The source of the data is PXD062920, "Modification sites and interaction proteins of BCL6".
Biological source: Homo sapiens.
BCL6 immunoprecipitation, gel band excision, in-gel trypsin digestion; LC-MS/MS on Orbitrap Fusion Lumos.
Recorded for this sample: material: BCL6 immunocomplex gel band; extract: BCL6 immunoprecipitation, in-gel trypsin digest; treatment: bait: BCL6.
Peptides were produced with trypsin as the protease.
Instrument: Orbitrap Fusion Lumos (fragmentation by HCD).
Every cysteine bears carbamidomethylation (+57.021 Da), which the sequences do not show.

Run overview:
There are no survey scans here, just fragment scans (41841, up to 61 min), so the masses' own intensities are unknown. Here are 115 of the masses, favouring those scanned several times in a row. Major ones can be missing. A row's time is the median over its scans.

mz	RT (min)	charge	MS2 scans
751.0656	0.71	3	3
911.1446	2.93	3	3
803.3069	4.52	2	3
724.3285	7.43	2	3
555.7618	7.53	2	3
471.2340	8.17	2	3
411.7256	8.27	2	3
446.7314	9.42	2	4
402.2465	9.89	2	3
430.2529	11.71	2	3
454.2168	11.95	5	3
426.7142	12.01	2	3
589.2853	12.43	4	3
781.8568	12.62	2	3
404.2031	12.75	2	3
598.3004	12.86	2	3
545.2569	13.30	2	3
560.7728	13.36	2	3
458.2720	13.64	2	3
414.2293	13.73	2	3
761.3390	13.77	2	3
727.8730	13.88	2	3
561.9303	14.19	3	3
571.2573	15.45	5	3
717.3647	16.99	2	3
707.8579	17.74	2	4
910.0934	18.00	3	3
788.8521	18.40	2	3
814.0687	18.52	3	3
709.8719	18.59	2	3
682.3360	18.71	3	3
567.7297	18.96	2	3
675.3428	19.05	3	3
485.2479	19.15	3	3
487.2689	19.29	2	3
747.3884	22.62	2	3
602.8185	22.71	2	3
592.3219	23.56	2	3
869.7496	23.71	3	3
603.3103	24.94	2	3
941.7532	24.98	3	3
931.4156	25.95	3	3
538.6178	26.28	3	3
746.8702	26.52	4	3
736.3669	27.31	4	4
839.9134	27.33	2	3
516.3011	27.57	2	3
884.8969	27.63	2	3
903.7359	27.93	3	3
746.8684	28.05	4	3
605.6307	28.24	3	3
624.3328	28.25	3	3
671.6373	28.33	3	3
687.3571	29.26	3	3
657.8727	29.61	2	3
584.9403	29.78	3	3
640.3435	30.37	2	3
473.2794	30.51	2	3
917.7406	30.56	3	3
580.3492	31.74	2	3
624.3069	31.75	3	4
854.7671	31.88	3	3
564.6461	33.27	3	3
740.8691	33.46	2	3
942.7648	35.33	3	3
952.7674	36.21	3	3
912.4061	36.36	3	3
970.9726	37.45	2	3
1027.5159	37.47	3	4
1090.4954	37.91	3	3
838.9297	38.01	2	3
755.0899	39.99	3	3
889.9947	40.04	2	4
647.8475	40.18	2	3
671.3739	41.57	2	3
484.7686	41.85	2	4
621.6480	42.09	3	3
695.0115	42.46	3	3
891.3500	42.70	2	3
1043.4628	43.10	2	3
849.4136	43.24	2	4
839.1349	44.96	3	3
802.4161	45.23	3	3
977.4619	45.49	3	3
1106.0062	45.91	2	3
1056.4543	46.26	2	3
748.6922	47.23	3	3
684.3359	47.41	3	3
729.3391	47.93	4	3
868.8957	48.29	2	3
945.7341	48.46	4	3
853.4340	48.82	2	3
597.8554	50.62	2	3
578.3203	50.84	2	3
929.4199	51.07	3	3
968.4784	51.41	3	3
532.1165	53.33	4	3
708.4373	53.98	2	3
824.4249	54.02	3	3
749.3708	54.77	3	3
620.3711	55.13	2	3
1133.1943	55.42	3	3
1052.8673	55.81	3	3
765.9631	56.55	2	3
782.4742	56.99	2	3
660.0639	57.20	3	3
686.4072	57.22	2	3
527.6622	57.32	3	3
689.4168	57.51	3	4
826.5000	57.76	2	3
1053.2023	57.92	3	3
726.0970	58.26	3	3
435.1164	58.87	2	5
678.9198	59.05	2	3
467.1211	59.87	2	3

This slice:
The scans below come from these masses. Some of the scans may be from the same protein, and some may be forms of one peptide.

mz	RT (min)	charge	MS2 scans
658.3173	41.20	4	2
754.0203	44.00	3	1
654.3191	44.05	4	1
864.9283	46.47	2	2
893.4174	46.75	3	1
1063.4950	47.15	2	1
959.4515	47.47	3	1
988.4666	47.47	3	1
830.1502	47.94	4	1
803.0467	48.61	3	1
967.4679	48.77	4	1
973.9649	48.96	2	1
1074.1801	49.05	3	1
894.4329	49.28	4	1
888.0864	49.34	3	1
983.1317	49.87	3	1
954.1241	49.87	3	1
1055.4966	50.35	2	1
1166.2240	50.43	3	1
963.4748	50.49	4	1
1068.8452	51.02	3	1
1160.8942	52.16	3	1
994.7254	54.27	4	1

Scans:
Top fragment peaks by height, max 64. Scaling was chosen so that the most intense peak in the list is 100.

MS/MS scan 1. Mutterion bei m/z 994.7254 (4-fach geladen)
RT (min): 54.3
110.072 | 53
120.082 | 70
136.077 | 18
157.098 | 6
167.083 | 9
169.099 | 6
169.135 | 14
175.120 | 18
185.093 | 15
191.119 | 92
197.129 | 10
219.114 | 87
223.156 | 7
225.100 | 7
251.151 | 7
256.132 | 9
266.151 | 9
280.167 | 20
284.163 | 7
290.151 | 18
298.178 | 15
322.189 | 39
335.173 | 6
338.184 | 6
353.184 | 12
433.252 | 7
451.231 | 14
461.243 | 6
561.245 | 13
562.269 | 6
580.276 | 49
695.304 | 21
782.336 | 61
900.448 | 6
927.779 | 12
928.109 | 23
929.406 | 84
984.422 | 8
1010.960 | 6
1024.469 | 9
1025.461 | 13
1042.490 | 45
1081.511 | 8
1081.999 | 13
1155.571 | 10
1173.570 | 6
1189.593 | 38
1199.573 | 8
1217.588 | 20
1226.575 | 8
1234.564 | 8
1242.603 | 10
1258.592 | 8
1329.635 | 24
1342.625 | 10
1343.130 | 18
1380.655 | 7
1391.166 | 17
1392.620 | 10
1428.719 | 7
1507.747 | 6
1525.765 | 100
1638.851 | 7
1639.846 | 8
Annotation: -
Hits: none found

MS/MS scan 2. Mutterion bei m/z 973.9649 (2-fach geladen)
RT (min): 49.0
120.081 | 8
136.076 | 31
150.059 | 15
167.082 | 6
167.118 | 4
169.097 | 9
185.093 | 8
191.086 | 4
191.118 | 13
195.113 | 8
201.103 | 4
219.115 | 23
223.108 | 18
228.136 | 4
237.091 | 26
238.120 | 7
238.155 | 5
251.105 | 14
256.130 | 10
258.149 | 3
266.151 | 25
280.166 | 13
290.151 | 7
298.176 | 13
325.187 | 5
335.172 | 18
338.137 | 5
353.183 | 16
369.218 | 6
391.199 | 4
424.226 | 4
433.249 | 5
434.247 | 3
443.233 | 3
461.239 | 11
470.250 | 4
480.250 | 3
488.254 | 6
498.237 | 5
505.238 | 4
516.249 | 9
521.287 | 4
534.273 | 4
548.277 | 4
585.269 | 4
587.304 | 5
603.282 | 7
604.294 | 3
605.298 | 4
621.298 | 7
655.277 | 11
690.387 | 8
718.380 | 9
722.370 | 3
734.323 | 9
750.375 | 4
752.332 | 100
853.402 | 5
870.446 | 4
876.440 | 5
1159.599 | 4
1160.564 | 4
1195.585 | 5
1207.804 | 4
Annotation: 120.08 -> imm F, 136.08 -> imm Y, 150.06 -> y_1, 167.08 -> internal-PS-H2O, 167.12 -> internal-PP-CO, 169.10 -> internal-AP, 185.09 -> internal-PS, 191.12 -> a_2, 195.11 -> internal-PP, 201.10 -> b_2-H2O, 219.12 -> b_2, 223.11 -> internal-YS-CO, 237.09 -> y_2, 238.12 -> internal-APS-H2O, 251.11 -> internal-YS, 256.13 -> internal-APS, 266.15 -> internal-PPA, 280.17 -> internal-PSL-H2O, 290.15 -> b_3, 298.18 -> internal-PSL, 338.14 -> internal-SYS, 353.18 -> internal-PPAS, 369.22 -> internal-APSL, 461.24 -> internal-PSLY, 516.25 -> internal-PPASY, 548.28 -> internal-PSLYS, 603.28 -> internal-PPASYS, 605.30 -> internal-PSLYSG, 655.28 -> y_6, 734.32 -> y_7-H2O, 750.38 -> b_7, 752.33 -> y_7, 876.44 -> b_9-H2O
Hits:
* AFAPSLYSGLSTPPASYSM | fairly confident

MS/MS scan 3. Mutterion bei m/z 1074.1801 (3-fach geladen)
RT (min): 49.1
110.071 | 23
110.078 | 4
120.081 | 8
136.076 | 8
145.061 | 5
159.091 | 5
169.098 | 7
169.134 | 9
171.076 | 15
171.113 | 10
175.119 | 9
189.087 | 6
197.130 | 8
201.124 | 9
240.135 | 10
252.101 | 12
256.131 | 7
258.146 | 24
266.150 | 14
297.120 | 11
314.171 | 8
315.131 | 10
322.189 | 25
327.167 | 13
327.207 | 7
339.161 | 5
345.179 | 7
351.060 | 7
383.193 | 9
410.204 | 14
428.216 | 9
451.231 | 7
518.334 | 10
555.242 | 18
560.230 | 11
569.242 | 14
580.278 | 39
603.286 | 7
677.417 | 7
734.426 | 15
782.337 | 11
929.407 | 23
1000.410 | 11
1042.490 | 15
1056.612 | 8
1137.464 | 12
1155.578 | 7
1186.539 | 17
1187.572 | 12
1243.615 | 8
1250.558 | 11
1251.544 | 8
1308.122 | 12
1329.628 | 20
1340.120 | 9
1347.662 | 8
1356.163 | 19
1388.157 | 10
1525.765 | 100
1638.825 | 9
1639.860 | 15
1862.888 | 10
Annotation: 110.07 -> imm H, 120.08 -> imm F, 136.08 -> imm Y, 145.06 -> b_2, 169.10 -> internal-PA, 169.13 -> internal-PV-CO, 171.08 -> internal-ST-H2O, 171.11 -> internal-GL, 175.12 -> y_1, 189.09 -> internal-ST, 197.13 -> internal-PV, 201.12 -> internal-LS, 240.14 -> b_3-H2O, 256.13 -> internal-PAS, 258.15 -> b_3, 266.15 -> internal-PPA, 322.19 -> y_2, 327.17 -> b_4-H2O, 345.18 -> b_4, 383.19 -> internal-STPP, 428.22 -> b_5-H2O, 451.23 -> y_3, 580.28 -> y_4, 782.34 -> y_6, 929.41 -> y_7, 1042.49 -> y_8, 1155.58 -> y_9, 1329.63 -> y_11, 1356.16 -> y_24-CH4SO^2+, 1388.16 -> y_24^2+, 1525.77 -> y_13
Hits:
* SGLSTPPASYSM[Oxidation]YSHLPVSSLLFSDEEFR | fairly confident

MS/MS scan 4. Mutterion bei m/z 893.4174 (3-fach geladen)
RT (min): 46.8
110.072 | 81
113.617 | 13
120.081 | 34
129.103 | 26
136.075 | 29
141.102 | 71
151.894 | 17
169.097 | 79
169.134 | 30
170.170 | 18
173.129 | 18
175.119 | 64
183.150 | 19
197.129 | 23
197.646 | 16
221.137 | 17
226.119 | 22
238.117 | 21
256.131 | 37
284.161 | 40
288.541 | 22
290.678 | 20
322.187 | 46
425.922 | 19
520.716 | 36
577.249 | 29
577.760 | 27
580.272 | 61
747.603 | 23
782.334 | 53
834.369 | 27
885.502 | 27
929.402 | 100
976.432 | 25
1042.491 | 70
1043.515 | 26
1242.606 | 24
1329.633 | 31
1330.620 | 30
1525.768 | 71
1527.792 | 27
Compared with scan 3, this peptide measures about 542.29 Da lighter. The peaks in common include scan 3's y_1, y_2, y_4, y_6, y_7, y_8, y_11 and y_13.
Annotation: 110.07 -> imm H, 120.08 -> imm F, 136.08 -> imm Y, 141.10 -> a_2, 169.10 -> b_2, 169.13 -> internal-PV-CO, 175.12 -> y_1, 197.13 -> internal-PV, 226.12 -> y_3^2+, 238.12 -> b_3-H2O, 256.13 -> b_3, 284.16 -> internal-PVS, 322.19 -> y_2, 520.72 -> b_9^2+, 577.25 -> b_10^2+, 580.27 -> y_4, 782.33 -> y_6, 929.40 -> y_7, 1042.49 -> y_8, 1242.61 -> y_10, 1329.63 -> y_11, 1525.77 -> y_13
Hits:
* PASYSM[Oxidation]YSHLPVSSLLFSDEEFR | confident

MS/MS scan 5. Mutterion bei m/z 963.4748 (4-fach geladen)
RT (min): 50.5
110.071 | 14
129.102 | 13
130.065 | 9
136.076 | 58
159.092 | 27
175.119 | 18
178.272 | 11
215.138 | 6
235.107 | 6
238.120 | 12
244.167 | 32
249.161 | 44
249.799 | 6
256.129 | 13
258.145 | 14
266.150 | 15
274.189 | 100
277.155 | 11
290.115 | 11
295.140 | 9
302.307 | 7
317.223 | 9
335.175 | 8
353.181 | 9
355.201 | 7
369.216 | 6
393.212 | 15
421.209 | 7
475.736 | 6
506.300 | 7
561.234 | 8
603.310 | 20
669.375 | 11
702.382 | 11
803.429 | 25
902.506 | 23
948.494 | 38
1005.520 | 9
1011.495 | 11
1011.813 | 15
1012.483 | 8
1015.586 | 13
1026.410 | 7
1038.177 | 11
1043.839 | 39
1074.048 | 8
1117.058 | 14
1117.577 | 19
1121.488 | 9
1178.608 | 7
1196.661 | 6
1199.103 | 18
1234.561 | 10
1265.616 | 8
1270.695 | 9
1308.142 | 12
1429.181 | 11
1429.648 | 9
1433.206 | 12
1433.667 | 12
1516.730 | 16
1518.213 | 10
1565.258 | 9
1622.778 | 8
Annotation: 110.07 -> imm H, 136.08 -> imm Y, 175.12 -> y_1, 235.11 -> internal-FS, 238.12 -> internal-PAS-H2O, 249.16 -> a_2, 256.13 -> internal-PAS, 258.15 -> internal-SGL, 266.15 -> internal-PPA, 274.19 -> y_2, 277.16 -> b_2, 353.18 -> internal-PPAS, 393.21 -> a_4, 421.21 -> b_4, 475.74 -> y_7^2+, 603.31 -> b_6-H2O, 803.43 -> y_6-H2O, 948.49 -> y_16^2+, 1011.50 -> y_26^3+, 1043.84 -> y_27^3+, 1117.06 -> y_19^2+, 1516.73 -> y_26^2+, 1565.26 -> y_27^2+
Hits:
* LYSGLSTPPASYSMYSHLPVSSLLFSDEEFRDVR | fairly confident

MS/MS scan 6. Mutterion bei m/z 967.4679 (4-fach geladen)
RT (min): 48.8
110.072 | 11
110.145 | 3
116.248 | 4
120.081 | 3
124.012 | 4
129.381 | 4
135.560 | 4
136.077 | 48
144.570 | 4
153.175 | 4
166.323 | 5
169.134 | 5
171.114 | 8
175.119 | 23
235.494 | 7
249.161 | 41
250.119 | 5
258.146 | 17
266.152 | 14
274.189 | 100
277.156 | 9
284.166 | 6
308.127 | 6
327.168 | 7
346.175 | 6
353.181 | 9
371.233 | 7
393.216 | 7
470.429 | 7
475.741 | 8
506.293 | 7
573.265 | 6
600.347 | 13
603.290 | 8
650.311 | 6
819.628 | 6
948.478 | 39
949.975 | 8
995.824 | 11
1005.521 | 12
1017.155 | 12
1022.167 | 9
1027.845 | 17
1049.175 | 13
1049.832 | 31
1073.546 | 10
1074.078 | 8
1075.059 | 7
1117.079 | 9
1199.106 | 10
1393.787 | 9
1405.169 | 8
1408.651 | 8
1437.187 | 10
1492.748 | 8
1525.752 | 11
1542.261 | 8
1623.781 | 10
Against scan 5, this peptide measures about 15.97 Da heavier. The peaks in common include scan 5's b_2, y_1, y_2, y_7^2+, y_16^2+ and y_19^2+. Moved by the same mass, divided by the ion's charge: scan 5's y_27^3+ to 1049.18.
Annotation: 110.07 -> imm H, 120.08 -> imm F, 136.08 -> imm Y, 171.11 -> internal-GL, 175.12 -> y_1, 249.16 -> a_2, 258.15 -> internal-SGL, 266.15 -> internal-PPA, 274.19 -> y_2, 277.16 -> b_2, 308.13 -> internal-YSG, 346.18 -> b_3-H2O, 353.18 -> internal-PPAS, 475.74 -> y_7^2+, 650.31 -> y_10^2+, 948.48 -> y_16^2+, 1049.18 -> y_27^3+, 1073.55 -> y_18^2+, 1117.08 -> y_19^2+, 1525.75 -> y_12, 1623.78 -> y_28^2+
Hits:
* LYSGLSTPPASYSM[Oxidation]YSHLPVSSLLFSDEEFRDVR | fairly confident

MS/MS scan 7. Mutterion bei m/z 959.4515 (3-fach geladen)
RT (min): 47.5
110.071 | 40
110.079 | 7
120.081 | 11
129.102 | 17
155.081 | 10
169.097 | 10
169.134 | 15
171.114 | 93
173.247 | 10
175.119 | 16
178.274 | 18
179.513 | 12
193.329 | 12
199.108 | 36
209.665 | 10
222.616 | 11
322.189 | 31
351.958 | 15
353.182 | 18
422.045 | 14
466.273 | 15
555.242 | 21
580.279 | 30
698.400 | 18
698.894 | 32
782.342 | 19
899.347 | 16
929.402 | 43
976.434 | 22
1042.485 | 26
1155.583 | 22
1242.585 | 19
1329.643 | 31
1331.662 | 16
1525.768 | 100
Compared with scan 4, the neutral mass is about 198.10 Da heavier. The peaks in common include that scan's y_2, y_4, y_6, y_7, y_8, y_10, y_11 and y_13.
Annotation: 110.07 -> imm H, 120.08 -> imm F, 169.10 -> internal-PA, 171.11 -> a_2, 175.12 -> y_1, 199.11 -> b_2, 322.19 -> y_2, 353.18 -> internal-PPAS, 580.28 -> y_4, 782.34 -> y_6, 929.40 -> y_7, 1042.49 -> y_8, 1155.58 -> y_9, 1242.59 -> y_10, 1329.64 -> y_11, 1525.77 -> y_13
Hits:
* TPPASYSM[Oxidation]YSHLPVSSLLFSDEEFR | fairly confident

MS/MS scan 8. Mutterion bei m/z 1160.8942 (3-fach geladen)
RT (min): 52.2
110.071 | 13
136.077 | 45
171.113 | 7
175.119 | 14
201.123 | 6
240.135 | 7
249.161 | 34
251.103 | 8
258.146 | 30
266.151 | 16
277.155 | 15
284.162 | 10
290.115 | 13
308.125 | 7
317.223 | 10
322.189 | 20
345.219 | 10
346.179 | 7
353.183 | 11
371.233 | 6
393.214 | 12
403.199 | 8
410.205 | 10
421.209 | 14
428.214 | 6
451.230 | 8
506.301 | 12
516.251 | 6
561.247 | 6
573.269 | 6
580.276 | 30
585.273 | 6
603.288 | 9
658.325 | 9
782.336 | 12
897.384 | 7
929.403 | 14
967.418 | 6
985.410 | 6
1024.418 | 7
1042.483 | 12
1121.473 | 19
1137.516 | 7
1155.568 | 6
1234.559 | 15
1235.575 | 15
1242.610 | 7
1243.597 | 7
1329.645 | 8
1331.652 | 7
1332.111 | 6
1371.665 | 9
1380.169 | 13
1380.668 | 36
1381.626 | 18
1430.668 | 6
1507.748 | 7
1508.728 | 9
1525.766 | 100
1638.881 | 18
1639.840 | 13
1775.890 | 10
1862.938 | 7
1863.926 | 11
Relative to scan 5, this peptide measures about 370.21 Da lighter. Shared peaks include that scan's b_2, b_4 and y_1. Shifted by that mass, divided by the ion's charge: scan 5's y_26^2+ to 1331.65 (y_23^2+ here), y_27^2+ to 1380.17 (y_24^2+ here).
Annotation: 110.07 -> imm H, 136.08 -> imm Y, 171.11 -> internal-GL, 175.12 -> y_1, 201.12 -> internal-LS, 240.14 -> internal-SGL-H2O, 249.16 -> a_2, 251.10 -> internal-YS, 258.15 -> internal-SGL, 266.15 -> internal-PPA, 277.16 -> b_2, 284.16 -> internal-PVS, 290.12 -> internal-YSG-H2O, 308.13 -> internal-YSG, 322.19 -> y_2, 346.18 -> b_3-H2O, 353.18 -> internal-PPAS, 393.21 -> a_4, 403.20 -> b_4-H2O, 421.21 -> b_4, 451.23 -> y_3, 580.28 -> y_4, 782.34 -> y_6, 929.40 -> y_7, 1042.48 -> y_8, 1155.57 -> y_9, 1242.61 -> y_10, 1329.65 -> y_11, 1331.65 -> y_23^2+, 1371.67 -> y_24-NH3^2+, 1380.17 -> y_24^2+, 1380.67 -> y_24^2+ isotope, 1430.67 -> y_25^2+, 1507.75 -> y_13-H2O, 1508.73 -> y_13-NH3, 1525.77 -> y_13, 1775.89 -> y_15, 1862.94 -> y_16, 1863.93 -> y_16 isotope
Hits:
* LYSGLSTPPASYSMYSHLPVSSLLFSDEEFR | confident

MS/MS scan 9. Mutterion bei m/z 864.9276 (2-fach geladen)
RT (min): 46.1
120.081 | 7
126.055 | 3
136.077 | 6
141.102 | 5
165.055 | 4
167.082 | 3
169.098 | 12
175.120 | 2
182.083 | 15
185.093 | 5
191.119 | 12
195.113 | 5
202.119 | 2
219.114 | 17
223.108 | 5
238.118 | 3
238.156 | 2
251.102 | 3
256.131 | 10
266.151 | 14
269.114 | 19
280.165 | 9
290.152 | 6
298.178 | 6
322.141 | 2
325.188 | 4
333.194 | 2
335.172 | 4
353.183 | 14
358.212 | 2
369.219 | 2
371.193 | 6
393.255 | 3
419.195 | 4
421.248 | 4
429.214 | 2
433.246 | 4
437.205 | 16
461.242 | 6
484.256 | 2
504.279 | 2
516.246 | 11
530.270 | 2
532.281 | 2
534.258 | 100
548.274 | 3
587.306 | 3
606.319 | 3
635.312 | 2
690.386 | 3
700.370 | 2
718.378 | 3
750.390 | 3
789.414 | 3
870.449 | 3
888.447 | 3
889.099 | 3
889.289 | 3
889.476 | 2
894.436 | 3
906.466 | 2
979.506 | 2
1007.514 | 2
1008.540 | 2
Relative to scan 2, the neutral mass is about 218.07 Da lighter. The peaks in common include that scan's b_2, b_3 and b_7. Moved by the same mass: that scan's y_6 to 437.21 (y_4 here), y_7 to 534.26 (y_5 here).
Annotation: 120.08 -> imm F, 136.08 -> imm Y, 141.10 -> internal-AP-CO, 167.08 -> internal-PS-H2O, 169.10 -> internal-AP, 182.08 -> y_1, 185.09 -> internal-PS, 191.12 -> a_2, 195.11 -> internal-PP, 219.11 -> b_2, 238.12 -> internal-APS-H2O, 251.10 -> y_2-H2O, 256.13 -> internal-APS, 266.15 -> internal-PPA, 269.11 -> y_2, 280.17 -> internal-PSL-H2O, 290.15 -> b_3, 298.18 -> internal-PSL, 322.14 -> y_3-H2O, 353.18 -> internal-PPAS, 419.20 -> y_4-H2O, 437.21 -> y_4, 461.24 -> internal-PSLY, 516.25 -> y_5-H2O, 534.26 -> y_5, 548.27 -> internal-PSLYS, 635.31 -> y_6, 750.39 -> b_7, 894.44 -> b_9, 1007.51 -> b_10
Hits:
* AFAPSLYSGLSTPPASY | confident

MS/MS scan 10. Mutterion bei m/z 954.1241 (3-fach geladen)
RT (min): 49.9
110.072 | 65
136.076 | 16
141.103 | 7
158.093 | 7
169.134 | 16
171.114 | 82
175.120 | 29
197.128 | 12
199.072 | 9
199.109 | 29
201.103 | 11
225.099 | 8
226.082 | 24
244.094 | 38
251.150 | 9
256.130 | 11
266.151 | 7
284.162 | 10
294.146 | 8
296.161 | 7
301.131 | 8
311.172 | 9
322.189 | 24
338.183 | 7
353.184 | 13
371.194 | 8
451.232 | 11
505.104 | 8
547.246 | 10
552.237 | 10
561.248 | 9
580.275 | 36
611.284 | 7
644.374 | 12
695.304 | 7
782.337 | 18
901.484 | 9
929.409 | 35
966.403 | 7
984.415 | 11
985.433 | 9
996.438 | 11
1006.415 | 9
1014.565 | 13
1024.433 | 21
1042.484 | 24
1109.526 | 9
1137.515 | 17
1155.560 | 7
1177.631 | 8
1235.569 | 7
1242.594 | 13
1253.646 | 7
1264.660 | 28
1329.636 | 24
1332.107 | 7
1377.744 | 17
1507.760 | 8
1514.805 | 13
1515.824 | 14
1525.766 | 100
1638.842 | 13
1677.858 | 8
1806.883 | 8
Against scan 7, the neutral mass is about 15.98 Da lighter. Shared peaks include that scan's y_4, y_6, y_7, y_8, y_9, y_10, y_11 and y_13.
Annotation: 110.07 -> imm H, 136.08 -> imm Y, 158.09 -> y_1-NH3, 169.13 -> internal-PV-CO, 171.11 -> a_2, 175.12 -> y_1, 197.13 -> internal-PV, 199.11 -> b_2, 225.10 -> internal-SH, 251.15 -> internal-HL, 256.13 -> internal-PAS, 266.15 -> internal-PPA, 284.16 -> internal-PVS, 296.16 -> b_3, 322.19 -> y_2, 338.18 -> internal-SHL, 353.18 -> internal-PPAS, 371.19 -> internal-PVSS, 451.23 -> y_3, 580.28 -> y_4, 695.30 -> y_5, 782.34 -> y_6, 929.41 -> y_7, 1042.48 -> y_8, 1155.56 -> y_9, 1242.59 -> y_10, 1329.64 -> y_11, 1507.76 -> y_13-H2O, 1525.77 -> y_13, 1638.84 -> y_14
Hits:
* TPPASYSMYSHLPVSSLLFSDEEFR | confident

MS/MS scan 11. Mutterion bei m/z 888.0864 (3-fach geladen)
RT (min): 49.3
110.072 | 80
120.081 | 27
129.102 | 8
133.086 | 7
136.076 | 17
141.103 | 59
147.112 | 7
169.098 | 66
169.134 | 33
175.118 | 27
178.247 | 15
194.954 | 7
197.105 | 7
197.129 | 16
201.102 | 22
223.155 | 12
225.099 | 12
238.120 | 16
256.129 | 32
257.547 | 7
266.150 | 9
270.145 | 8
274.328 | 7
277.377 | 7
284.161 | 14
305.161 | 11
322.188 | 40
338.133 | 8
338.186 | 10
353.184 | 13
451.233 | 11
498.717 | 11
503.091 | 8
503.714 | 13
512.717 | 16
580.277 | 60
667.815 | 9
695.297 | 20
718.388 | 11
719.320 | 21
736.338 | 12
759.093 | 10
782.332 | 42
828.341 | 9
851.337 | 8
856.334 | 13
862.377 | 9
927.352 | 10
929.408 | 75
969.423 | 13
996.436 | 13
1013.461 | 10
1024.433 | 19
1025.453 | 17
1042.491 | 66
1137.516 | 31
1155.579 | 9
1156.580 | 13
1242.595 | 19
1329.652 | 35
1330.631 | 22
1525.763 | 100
Compared with scan 4, the neutral mass is about 15.99 Da lighter. The peaks in common include scan 4's y_2, y_4, y_6, y_7, y_8, y_10, y_11 and y_13. Shifted by that mass, divided by the ion's charge: scan 4's b_9^2+ to 512.72.
Annotation: 110.07 -> imm H, 120.08 -> imm F, 136.08 -> imm Y, 141.10 -> a_2, 169.10 -> b_2, 169.13 -> internal-PV-CO, 175.12 -> y_1, 197.11 -> internal-SH-CO, 197.13 -> internal-PV, 225.10 -> internal-SH, 238.12 -> b_3-H2O, 256.13 -> b_3, 266.15 -> internal-PVS-H2O, 284.16 -> internal-PVS, 305.16 -> y_2-NH3, 322.19 -> y_2, 338.19 -> internal-SHL, 451.23 -> y_3, 503.71 -> b_9-H2O^2+, 512.72 -> b_9^2+, 580.28 -> y_4, 695.30 -> y_5, 782.33 -> y_6, 929.41 -> y_7, 996.44 -> a_9, 1024.43 -> b_9, 1025.45 -> y_8-NH3, 1042.49 -> y_8, 1137.52 -> b_10, 1155.58 -> y_9, 1156.58 -> y_9 isotope, 1242.60 -> y_10, 1329.65 -> y_11, 1525.76 -> y_13
Hits:
* PASYSMYSHLPVSSLLFSDEEFR | confident

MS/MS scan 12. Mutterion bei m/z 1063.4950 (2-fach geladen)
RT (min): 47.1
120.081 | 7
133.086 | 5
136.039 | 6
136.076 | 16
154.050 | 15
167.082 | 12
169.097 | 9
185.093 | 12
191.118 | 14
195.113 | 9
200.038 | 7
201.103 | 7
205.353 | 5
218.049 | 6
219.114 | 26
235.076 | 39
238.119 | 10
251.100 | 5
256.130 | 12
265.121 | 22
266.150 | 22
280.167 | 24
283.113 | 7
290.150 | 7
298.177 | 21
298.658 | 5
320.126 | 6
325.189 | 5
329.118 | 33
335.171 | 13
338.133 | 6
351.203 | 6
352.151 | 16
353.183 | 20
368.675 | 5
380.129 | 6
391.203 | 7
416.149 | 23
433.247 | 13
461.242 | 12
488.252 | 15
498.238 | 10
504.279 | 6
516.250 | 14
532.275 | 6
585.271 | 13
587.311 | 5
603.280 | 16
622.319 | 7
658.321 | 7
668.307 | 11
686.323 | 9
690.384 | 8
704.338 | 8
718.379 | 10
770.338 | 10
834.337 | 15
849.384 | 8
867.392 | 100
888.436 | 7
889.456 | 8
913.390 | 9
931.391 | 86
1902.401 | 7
Against scan 2, the neutral mass is about 179.06 Da heavier. The peaks in common include scan 2's b_2 and b_3. Moved by the same mass: that scan's y_1 to 329.12 (y_2 here), y_2 to 416.15 (y_3 here), y_6 to 834.34 (y_7 here), y_7 to 931.39 (y_8 here).
Annotation: 120.08 -> imm F, 136.08 -> imm Y, 191.12 -> a_2, 201.10 -> b_2-H2O, 219.11 -> b_2, 238.12 -> internal-APS-H2O, 256.13 -> internal-APS, 265.12 -> y_2-CH4SO, 266.15 -> internal-PPA, 280.17 -> internal-PSL-H2O, 290.15 -> b_3, 298.18 -> internal-PSL, 320.13 -> internal-SYS-H2O, 329.12 -> y_2, 338.13 -> internal-SYS, 352.15 -> y_3-CH4SO, 353.18 -> internal-PPAS, 416.15 -> y_3, 461.24 -> internal-PSLY, 516.25 -> internal-PPASY, 603.28 -> internal-PPASYS, 770.34 -> y_7-CH4SO, 834.34 -> y_7, 867.39 -> y_8-CH4SO, 931.39 -> y_8
Hits:
* AFAPSLYSGLSTPPASYSM[Oxidation]Y | fairly confident

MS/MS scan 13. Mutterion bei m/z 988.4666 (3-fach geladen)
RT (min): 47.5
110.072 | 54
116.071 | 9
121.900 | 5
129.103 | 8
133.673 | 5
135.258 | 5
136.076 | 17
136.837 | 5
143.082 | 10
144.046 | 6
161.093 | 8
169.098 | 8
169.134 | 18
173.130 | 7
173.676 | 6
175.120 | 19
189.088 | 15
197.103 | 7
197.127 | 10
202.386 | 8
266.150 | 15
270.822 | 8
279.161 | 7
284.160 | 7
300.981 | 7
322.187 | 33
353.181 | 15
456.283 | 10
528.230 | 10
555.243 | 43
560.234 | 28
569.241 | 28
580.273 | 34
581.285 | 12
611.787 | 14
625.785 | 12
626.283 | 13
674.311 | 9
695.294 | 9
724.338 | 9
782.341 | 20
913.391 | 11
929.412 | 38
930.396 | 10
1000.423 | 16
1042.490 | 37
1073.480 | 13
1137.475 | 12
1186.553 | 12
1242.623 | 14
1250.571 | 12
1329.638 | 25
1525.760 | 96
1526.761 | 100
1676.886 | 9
Against scan 7, this peptide measures about 87.05 Da heavier. Recurring here: that scan's y_1, y_2, y_4, y_6, y_7, y_8, y_11 and y_13. Moved by the same mass: scan 7's y_9 to 1242.62 (y_10 here).
Annotation: 110.07 -> imm H, 136.08 -> imm Y, 161.09 -> a_2, 169.10 -> internal-PA, 169.13 -> internal-PV-CO, 175.12 -> y_1, 189.09 -> b_2, 197.13 -> internal-PV, 266.15 -> internal-PPA, 284.16 -> internal-PVS, 322.19 -> y_2, 353.18 -> internal-PPAS, 580.27 -> y_4, 695.29 -> y_5, 782.34 -> y_6, 929.41 -> y_7, 1042.49 -> y_8, 1242.62 -> y_10, 1329.64 -> y_11, 1525.76 -> y_13, 1526.76 -> y_13 isotope
Hits:
* STPPASYSM[Oxidation]YSHLPVSSLLFSDEEFR | fairly confident

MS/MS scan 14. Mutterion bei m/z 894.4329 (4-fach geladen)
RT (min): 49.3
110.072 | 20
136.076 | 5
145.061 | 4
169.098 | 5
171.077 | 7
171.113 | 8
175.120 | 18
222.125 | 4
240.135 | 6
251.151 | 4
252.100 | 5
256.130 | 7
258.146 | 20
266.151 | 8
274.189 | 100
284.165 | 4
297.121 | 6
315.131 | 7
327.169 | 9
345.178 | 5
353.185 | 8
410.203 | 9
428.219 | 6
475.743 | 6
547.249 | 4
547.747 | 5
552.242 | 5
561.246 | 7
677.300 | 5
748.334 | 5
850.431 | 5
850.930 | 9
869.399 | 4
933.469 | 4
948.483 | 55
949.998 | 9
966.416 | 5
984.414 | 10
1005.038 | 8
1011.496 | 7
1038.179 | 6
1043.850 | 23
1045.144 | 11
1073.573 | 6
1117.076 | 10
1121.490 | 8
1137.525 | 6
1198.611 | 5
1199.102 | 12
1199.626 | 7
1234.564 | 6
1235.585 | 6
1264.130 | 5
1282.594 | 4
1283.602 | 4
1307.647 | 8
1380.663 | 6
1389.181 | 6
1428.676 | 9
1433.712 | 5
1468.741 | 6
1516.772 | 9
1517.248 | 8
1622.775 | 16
Against scan 5, this peptide measures about 276.17 Da lighter. The peaks in common include that scan's y_1, y_2, y_7^2+, y_16^2+, y_19^2+, y_26^3+ and y_27^3+.
Annotation: 110.07 -> imm H, 136.08 -> imm Y, 145.06 -> b_2, 169.10 -> internal-PA, 171.11 -> internal-GL, 175.12 -> y_1, 240.14 -> b_3-H2O, 251.15 -> internal-HL, 256.13 -> internal-PAS, 258.15 -> b_3, 266.15 -> internal-PPA, 274.19 -> y_2, 284.17 -> internal-PVS, 327.17 -> b_4-H2O, 345.18 -> b_4, 353.19 -> internal-PPAS, 428.22 -> b_5-H2O, 475.74 -> y_7^2+, 850.43 -> y_14^2+, 850.93 -> y_14^2+ isotope, 933.47 -> y_7-NH3, 948.48 -> y_16^2+, 1005.04 -> y_17^2+, 1011.50 -> y_26^3+, 1043.85 -> y_27^3+, 1073.57 -> y_18^2+, 1117.08 -> y_19^2+, 1198.61 -> y_20^2+, 1264.13 -> y_21^2+, 1282.59 -> y_10-NH3, 1283.60 -> y_10-NH3 isotope, 1307.65 -> y_22^2+, 1380.66 -> y_23-NH3^2+, 1389.18 -> y_23^2+
Hits:
* SGLSTPPASYSMYSHLPVSSLLFSDEEFRDVR | confident

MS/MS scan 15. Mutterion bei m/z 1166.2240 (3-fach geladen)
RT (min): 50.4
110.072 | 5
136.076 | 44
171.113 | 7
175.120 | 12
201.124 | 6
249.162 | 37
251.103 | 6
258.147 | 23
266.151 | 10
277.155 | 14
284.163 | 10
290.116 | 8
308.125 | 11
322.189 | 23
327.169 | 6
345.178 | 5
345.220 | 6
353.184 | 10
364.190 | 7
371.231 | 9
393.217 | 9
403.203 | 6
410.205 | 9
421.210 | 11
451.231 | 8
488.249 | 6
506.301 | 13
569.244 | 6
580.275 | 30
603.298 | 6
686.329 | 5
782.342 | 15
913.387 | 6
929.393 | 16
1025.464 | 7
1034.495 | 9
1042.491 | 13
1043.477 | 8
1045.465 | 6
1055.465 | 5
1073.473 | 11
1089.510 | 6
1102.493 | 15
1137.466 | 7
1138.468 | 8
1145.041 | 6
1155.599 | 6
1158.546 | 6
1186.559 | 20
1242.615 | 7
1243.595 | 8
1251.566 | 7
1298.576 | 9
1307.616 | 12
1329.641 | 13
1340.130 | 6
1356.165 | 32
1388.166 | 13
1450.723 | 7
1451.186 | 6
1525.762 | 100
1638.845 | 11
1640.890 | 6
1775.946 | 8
Relative to scan 8, the neutral mass is about 15.99 Da heavier. Shared peaks include scan 8's y_2, y_3, y_4, y_6, y_8, y_10, y_11 and y_13. Shifted by that mass, divided by the ion's charge: that scan's y_24^2+ to 1388.17.
Annotation: 110.07 -> imm H, 136.08 -> imm Y, 171.11 -> internal-GL, 175.12 -> y_1, 201.12 -> internal-LS, 249.16 -> a_2, 251.10 -> internal-YS, 258.15 -> internal-SGL, 266.15 -> internal-PPA, 277.16 -> b_2, 284.16 -> internal-PVS, 290.12 -> internal-YSG-H2O, 308.13 -> internal-YSG, 322.19 -> y_2, 345.18 -> internal-SGLS, 353.18 -> internal-PPAS, 364.19 -> b_3, 393.22 -> a_4, 403.20 -> b_4-H2O, 421.21 -> b_4, 451.23 -> y_3, 580.28 -> y_4, 782.34 -> y_6, 1025.46 -> y_8-NH3, 1042.49 -> y_8, 1242.62 -> y_10, 1329.64 -> y_11, 1356.17 -> y_24-CH4SO^2+, 1388.17 -> y_24^2+, 1525.76 -> y_13, 1638.85 -> y_14
Hits:
* LYSGLSTPPASYSM[Oxidation]YSHLPVSSLLFSDEEFR | fairly confident

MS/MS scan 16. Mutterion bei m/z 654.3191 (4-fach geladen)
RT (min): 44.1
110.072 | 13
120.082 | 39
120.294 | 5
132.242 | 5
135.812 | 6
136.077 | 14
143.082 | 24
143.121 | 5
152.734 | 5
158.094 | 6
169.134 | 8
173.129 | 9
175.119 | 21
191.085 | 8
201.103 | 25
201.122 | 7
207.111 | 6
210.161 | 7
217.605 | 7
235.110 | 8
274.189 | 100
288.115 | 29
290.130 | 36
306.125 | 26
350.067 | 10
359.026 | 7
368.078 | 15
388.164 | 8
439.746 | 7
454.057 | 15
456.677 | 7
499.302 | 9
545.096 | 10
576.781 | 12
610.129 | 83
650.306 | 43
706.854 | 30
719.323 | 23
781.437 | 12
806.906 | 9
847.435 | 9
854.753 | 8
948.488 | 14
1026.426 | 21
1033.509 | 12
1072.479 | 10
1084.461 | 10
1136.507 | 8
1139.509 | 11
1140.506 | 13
Against scan 14, this peptide measures about 960.46 Da lighter. The peaks in common include that scan's y_1, y_2 and y_16^2+.
Annotation: 110.07 -> imm H, 120.08 -> imm F, 136.08 -> imm Y, 158.09 -> y_1-NH3, 175.12 -> y_1, 191.09 -> a_2, 274.19 -> y_2, 388.16 -> internal-YSH, 650.31 -> y_10^2+, 706.85 -> y_11^2+, 719.32 -> b_6, 806.91 -> y_13^2+, 948.49 -> y_16^2+
Hits:
* SMYSHLPVSSLLFSDEEFRDVR | fairly confident

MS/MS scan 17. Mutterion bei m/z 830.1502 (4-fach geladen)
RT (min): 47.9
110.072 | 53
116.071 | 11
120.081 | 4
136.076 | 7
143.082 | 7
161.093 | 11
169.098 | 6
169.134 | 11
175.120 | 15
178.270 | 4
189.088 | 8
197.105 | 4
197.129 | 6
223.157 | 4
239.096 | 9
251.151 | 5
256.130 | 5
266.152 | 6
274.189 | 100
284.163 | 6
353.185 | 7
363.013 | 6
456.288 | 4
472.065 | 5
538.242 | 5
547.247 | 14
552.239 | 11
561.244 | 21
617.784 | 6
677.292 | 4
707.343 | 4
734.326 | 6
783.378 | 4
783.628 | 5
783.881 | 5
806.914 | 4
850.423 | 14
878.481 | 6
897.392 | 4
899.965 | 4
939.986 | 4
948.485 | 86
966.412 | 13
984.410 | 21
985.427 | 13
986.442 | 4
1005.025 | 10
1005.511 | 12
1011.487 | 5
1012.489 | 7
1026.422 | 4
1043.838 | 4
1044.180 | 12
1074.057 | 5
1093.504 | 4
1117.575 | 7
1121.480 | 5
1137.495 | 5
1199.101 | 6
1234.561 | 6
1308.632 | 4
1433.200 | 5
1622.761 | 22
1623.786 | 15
Against scan 14, the neutral mass is about 257.13 Da lighter. The peaks in common include that scan's y_1, y_2, y_14^2+, y_16^2+, y_17^2+, y_26^3+ and y_27^3+.
Annotation: 110.07 -> imm H, 120.08 -> imm F, 136.08 -> imm Y, 161.09 -> a_2, 169.10 -> internal-PA, 169.13 -> internal-PV-CO, 175.12 -> y_1, 189.09 -> b_2, 197.13 -> internal-PV, 223.16 -> internal-HL-CO, 251.15 -> internal-HL, 256.13 -> internal-PAS, 266.15 -> internal-PPA, 274.19 -> y_2, 284.16 -> internal-PVS, 353.19 -> internal-PPAS, 806.91 -> y_13^2+, 850.42 -> y_14^2+, 899.97 -> y_15^2+, 948.49 -> y_16^2+, 1005.03 -> y_17^2+, 1011.49 -> y_26^3+, 1043.84 -> y_27^3+, 1044.18 -> y_27^3+ isotope
Hits:
* STPPASYSMYSHLPVSSLLFSDEEFRDVR | fairly confident

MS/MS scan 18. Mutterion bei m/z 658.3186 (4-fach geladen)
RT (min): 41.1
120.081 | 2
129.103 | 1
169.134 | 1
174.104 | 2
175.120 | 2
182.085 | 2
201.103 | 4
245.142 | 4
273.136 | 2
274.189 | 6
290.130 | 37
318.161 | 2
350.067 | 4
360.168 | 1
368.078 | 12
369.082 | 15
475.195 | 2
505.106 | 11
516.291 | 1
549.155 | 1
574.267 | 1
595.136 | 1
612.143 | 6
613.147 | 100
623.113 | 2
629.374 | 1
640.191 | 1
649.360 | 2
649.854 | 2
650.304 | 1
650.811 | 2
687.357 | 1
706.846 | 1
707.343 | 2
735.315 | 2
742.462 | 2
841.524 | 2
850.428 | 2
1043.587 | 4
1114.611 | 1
Relative to scan 16, the neutral mass is about 16.00 Da heavier. Shared peaks include scan 16's y_1, y_2, y_10^2+ and y_11^2+. Shifted by that mass: that scan's b_6 to 735.32.
Annotation: 120.08 -> imm F, 175.12 -> y_1, 274.19 -> y_2, 650.30 -> y_10^2+, 650.81 -> y_10^2+ isotope, 706.85 -> y_11^2+, 707.34 -> y_11^2+ isotope, 735.32 -> b_6, 850.43 -> y_14^2+
Hits:
* SM[Oxidation]YSHLPVSSLLFSDEEFRDVR | fairly confident

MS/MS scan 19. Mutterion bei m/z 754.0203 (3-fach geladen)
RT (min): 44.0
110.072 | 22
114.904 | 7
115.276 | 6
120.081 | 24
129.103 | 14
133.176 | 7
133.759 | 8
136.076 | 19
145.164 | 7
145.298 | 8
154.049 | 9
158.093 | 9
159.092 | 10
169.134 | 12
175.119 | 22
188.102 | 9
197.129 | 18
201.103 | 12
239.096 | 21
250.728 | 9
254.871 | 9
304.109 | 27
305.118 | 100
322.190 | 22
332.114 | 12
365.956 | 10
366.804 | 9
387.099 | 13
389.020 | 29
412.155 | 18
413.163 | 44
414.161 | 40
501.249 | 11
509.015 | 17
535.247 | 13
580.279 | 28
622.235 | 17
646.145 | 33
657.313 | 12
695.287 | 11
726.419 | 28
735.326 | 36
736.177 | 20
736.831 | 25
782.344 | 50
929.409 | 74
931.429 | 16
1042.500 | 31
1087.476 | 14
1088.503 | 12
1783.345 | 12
Relative to scan 4, the neutral mass is about 418.19 Da lighter. Shared peaks include that scan's y_1, y_2, y_4, y_6, y_7 and y_8.
Annotation: 110.07 -> imm H, 120.08 -> imm F, 136.08 -> imm Y, 158.09 -> y_1-NH3, 175.12 -> y_1, 322.19 -> y_2, 332.11 -> internal-SDE, 501.25 -> internal-YSHL, 580.28 -> y_4, 622.24 -> b_5, 695.29 -> y_5, 735.33 -> b_6, 782.34 -> y_6, 929.41 -> y_7, 931.43 -> b_8, 1042.50 -> y_8, 1087.48 -> b_10-H2O
Hits:
* SM[Oxidation]YSHLPVSSLLFSDEEFR | fairly confident
* SMYSH[Oxidation]LPVSSLLFSDEEFR | doubtful

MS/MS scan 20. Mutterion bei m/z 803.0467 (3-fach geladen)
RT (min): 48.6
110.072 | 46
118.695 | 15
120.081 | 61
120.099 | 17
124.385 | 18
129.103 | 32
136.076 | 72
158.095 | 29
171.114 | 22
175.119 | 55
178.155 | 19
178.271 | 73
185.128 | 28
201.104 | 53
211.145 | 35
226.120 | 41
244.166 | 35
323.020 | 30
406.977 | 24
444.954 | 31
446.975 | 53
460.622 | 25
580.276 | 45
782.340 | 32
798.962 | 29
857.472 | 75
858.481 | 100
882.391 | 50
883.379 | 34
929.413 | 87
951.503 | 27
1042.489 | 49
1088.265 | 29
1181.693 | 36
Relative to scan 11, this peptide measures about 255.12 Da lighter. Shared peaks include that scan's y_1, y_4, y_6, y_7 and y_8. Moved by the same mass: that scan's b_10 to 882.39 (b_7 here).
Annotation: 110.07 -> imm H, 120.08 -> imm F, 136.08 -> imm Y, 158.10 -> y_1-NH3, 175.12 -> y_1, 211.15 -> internal-LP, 226.12 -> y_3^2+, 580.28 -> y_4, 782.34 -> y_6, 882.39 -> b_7, 929.41 -> y_7, 1042.49 -> y_8
Hits:
* YSMYSHLPVSSLLFSDEEFR | fairly confident

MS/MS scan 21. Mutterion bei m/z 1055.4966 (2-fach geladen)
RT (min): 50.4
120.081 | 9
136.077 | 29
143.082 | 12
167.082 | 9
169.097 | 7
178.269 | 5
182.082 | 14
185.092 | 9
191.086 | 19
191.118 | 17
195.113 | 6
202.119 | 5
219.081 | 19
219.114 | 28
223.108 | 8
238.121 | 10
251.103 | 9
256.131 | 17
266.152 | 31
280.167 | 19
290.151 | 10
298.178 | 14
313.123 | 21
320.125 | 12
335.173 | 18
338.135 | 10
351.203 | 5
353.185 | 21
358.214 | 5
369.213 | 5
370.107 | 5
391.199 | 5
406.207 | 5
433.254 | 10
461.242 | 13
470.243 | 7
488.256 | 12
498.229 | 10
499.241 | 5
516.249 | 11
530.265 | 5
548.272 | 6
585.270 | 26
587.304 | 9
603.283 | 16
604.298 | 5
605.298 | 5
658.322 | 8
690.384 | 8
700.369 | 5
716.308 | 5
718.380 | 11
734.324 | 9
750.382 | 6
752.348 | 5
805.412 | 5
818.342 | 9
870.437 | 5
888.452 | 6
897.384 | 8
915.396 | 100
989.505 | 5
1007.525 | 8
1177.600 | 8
Compared with scan 12, the neutral mass is about 16.00 Da lighter. The peaks in common include scan 12's b_2 and b_3. Shifted by that mass: scan 12's y_2 to 313.12, y_7 to 818.34, y_8 to 915.40.
Annotation: 120.08 -> imm F, 136.08 -> imm Y, 182.08 -> y_1, 191.12 -> a_2, 219.11 -> b_2, 238.12 -> internal-APS-H2O, 256.13 -> internal-APS, 266.15 -> internal-PPA, 280.17 -> internal-PSL-H2O, 290.15 -> b_3, 298.18 -> internal-PSL, 313.12 -> y_2, 320.13 -> internal-SYS-H2O, 338.14 -> internal-SYS, 353.19 -> internal-PPAS, 369.21 -> internal-APSL, 461.24 -> internal-PSLY, 516.25 -> internal-PPASY, 548.27 -> internal-PSLYS, 603.28 -> internal-PPASYS, 605.30 -> internal-PSLYSG, 750.38 -> b_7, 818.34 -> y_7, 897.38 -> y_8-H2O, 915.40 -> y_8, 989.51 -> b_10-H2O, 1007.53 -> b_10, 1177.60 -> b_12-H2O
Hits:
* AFAPSLYSGLSTPPASYSMY | fairly confident

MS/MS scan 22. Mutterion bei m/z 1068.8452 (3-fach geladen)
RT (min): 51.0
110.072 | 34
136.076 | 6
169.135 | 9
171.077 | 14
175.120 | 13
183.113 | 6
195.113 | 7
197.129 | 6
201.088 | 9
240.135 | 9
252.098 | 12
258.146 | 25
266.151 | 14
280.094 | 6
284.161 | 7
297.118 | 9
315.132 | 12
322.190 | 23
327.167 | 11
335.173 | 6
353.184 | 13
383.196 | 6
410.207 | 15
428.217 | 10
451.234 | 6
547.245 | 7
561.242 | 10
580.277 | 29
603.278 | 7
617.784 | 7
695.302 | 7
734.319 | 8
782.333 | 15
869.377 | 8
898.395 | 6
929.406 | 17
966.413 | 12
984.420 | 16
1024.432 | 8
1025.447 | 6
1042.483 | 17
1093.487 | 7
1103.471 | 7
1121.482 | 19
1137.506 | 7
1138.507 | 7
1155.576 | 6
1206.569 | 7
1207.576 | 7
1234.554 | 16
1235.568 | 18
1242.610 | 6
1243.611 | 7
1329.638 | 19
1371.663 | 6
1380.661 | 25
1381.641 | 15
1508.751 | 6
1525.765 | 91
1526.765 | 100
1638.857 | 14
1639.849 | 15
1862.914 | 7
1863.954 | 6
Compared with scan 3, the neutral mass is about 16.00 Da lighter. The peaks in common include that scan's y_3, y_4, y_6, y_7, y_8, y_9, y_11 and y_13.
Annotation: 110.07 -> imm H, 136.08 -> imm Y, 169.14 -> internal-PV-CO, 175.12 -> y_1, 195.11 -> internal-PP, 197.13 -> internal-PV, 240.14 -> b_3-H2O, 258.15 -> b_3, 266.15 -> internal-PPA, 284.16 -> internal-PVS, 322.19 -> y_2, 327.17 -> b_4-H2O, 353.18 -> internal-PPAS, 383.20 -> internal-STPP, 428.22 -> b_5-H2O, 451.23 -> y_3, 580.28 -> y_4, 603.28 -> internal-PPASYS, 695.30 -> y_5, 782.33 -> y_6, 929.41 -> y_7, 1042.48 -> y_8, 1155.58 -> y_9, 1242.61 -> y_10, 1243.61 -> y_10 isotope, 1329.64 -> y_11, 1371.66 -> y_24-NH3^2+, 1508.75 -> y_13-NH3, 1525.77 -> y_13, 1526.77 -> y_13 isotope, 1638.86 -> y_14, 1639.85 -> y_14 isotope
Hits:
* SGLSTPPASYSMYSHLPVSSLLFSDEEFR | confident

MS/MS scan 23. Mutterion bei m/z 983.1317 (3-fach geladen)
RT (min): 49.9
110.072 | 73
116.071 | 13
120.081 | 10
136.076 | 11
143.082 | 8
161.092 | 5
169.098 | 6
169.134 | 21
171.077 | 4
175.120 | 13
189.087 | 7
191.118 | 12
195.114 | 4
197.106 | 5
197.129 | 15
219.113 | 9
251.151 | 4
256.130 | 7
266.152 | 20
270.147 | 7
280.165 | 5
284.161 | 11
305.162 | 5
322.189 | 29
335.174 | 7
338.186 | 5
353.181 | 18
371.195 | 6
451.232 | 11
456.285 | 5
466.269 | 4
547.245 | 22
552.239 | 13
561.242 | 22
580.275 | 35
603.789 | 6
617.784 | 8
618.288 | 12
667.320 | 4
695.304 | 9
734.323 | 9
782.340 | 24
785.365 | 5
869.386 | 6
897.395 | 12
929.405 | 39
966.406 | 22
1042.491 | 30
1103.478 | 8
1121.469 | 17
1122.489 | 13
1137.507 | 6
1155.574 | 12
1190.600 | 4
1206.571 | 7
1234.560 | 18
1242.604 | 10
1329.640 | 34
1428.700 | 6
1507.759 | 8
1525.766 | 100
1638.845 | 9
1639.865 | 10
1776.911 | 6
Compared with scan 13, this peptide measures about 16.00 Da lighter. Shared peaks include scan 13's y_4, y_5, y_6, y_7, y_8, y_10, y_11 and y_13.
Annotation: 110.07 -> imm H, 120.08 -> imm F, 136.08 -> imm Y, 161.09 -> a_2, 169.10 -> internal-PA, 169.13 -> internal-PV-CO, 171.08 -> b_2-H2O, 175.12 -> y_1, 189.09 -> b_2, 195.11 -> internal-PP, 197.13 -> internal-PV, 251.15 -> internal-HL, 256.13 -> internal-PAS, 266.15 -> internal-PPA, 284.16 -> internal-PVS, 305.16 -> y_2-NH3, 322.19 -> y_2, 338.19 -> internal-SHL, 353.18 -> internal-PPAS, 371.20 -> internal-PVSS, 451.23 -> y_3, 580.28 -> y_4, 695.30 -> y_5, 782.34 -> y_6, 929.41 -> y_7, 1042.49 -> y_8, 1155.57 -> y_9, 1242.60 -> y_10, 1329.64 -> y_11, 1428.70 -> y_12, 1507.76 -> y_13-H2O, 1525.77 -> y_13, 1638.85 -> y_14
Hits:
* STPPASYSMYSHLPVSSLLFSDEEFR | confident

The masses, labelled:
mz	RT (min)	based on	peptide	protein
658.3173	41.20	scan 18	SM[Oxidation]YSHLPVSSLLFSDEEFRDVR	BCL6
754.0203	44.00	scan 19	SM[Oxidation]YSHLPVSSLLFSDEEFR (site uncertain)	BCL6
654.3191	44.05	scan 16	SMYSHLPVSSLLFSDEEFRDVR	BCL6
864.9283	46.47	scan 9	AFAPSLYSGLSTPPASY	BCL6
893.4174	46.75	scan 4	PASYSM[Oxidation]YSHLPVSSLLFSDEEFR	BCL6
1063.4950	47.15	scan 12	AFAPSLYSGLSTPPASYSM[Oxidation]Y	BCL6
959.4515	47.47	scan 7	TPPASYSM[Oxidation]YSHLPVSSLLFSDEEFR	BCL6
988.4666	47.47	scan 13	STPPASYSM[Oxidation]YSHLPVSSLLFSDEEFR	BCL6
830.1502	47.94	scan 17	STPPASYSMYSHLPVSSLLFSDEEFRDVR	BCL6
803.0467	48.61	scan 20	YSMYSHLPVSSLLFSDEEFR	BCL6
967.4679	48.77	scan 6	LYSGLSTPPASYSM[Oxidation]YSHLPVSSLLFSDEEFRDVR	BCL6
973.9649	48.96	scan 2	AFAPSLYSGLSTPPASYSM	BCL6
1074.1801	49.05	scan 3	SGLSTPPASYSM[Oxidation]YSHLPVSSLLFSDEEFR	BCL6
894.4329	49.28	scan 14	SGLSTPPASYSMYSHLPVSSLLFSDEEFRDVR	BCL6
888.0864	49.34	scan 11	PASYSMYSHLPVSSLLFSDEEFR	BCL6
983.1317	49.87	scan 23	STPPASYSMYSHLPVSSLLFSDEEFR	BCL6
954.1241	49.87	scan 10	TPPASYSMYSHLPVSSLLFSDEEFR	BCL6
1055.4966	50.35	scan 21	AFAPSLYSGLSTPPASYSMY	BCL6
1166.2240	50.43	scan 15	LYSGLSTPPASYSM[Oxidation]YSHLPVSSLLFSDEEFR	BCL6
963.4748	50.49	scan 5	LYSGLSTPPASYSMYSHLPVSSLLFSDEEFRDVR	BCL6
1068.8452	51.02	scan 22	SGLSTPPASYSMYSHLPVSSLLFSDEEFR	BCL6
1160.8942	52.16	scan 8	LYSGLSTPPASYSMYSHLPVSSLLFSDEEFR	BCL6
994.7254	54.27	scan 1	no label	-

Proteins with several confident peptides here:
- Scans 2, 3, 4, 5, 6, 7, 8, 9, 10, 11, 12, 13, 14, 15, 16, 17, 18, 19, 20, 21, 22 and 23: 14 peptides of B-cell lymphoma 6 protein (BCL6, P41182). These scans cover residues 179-217 of its 706 residues.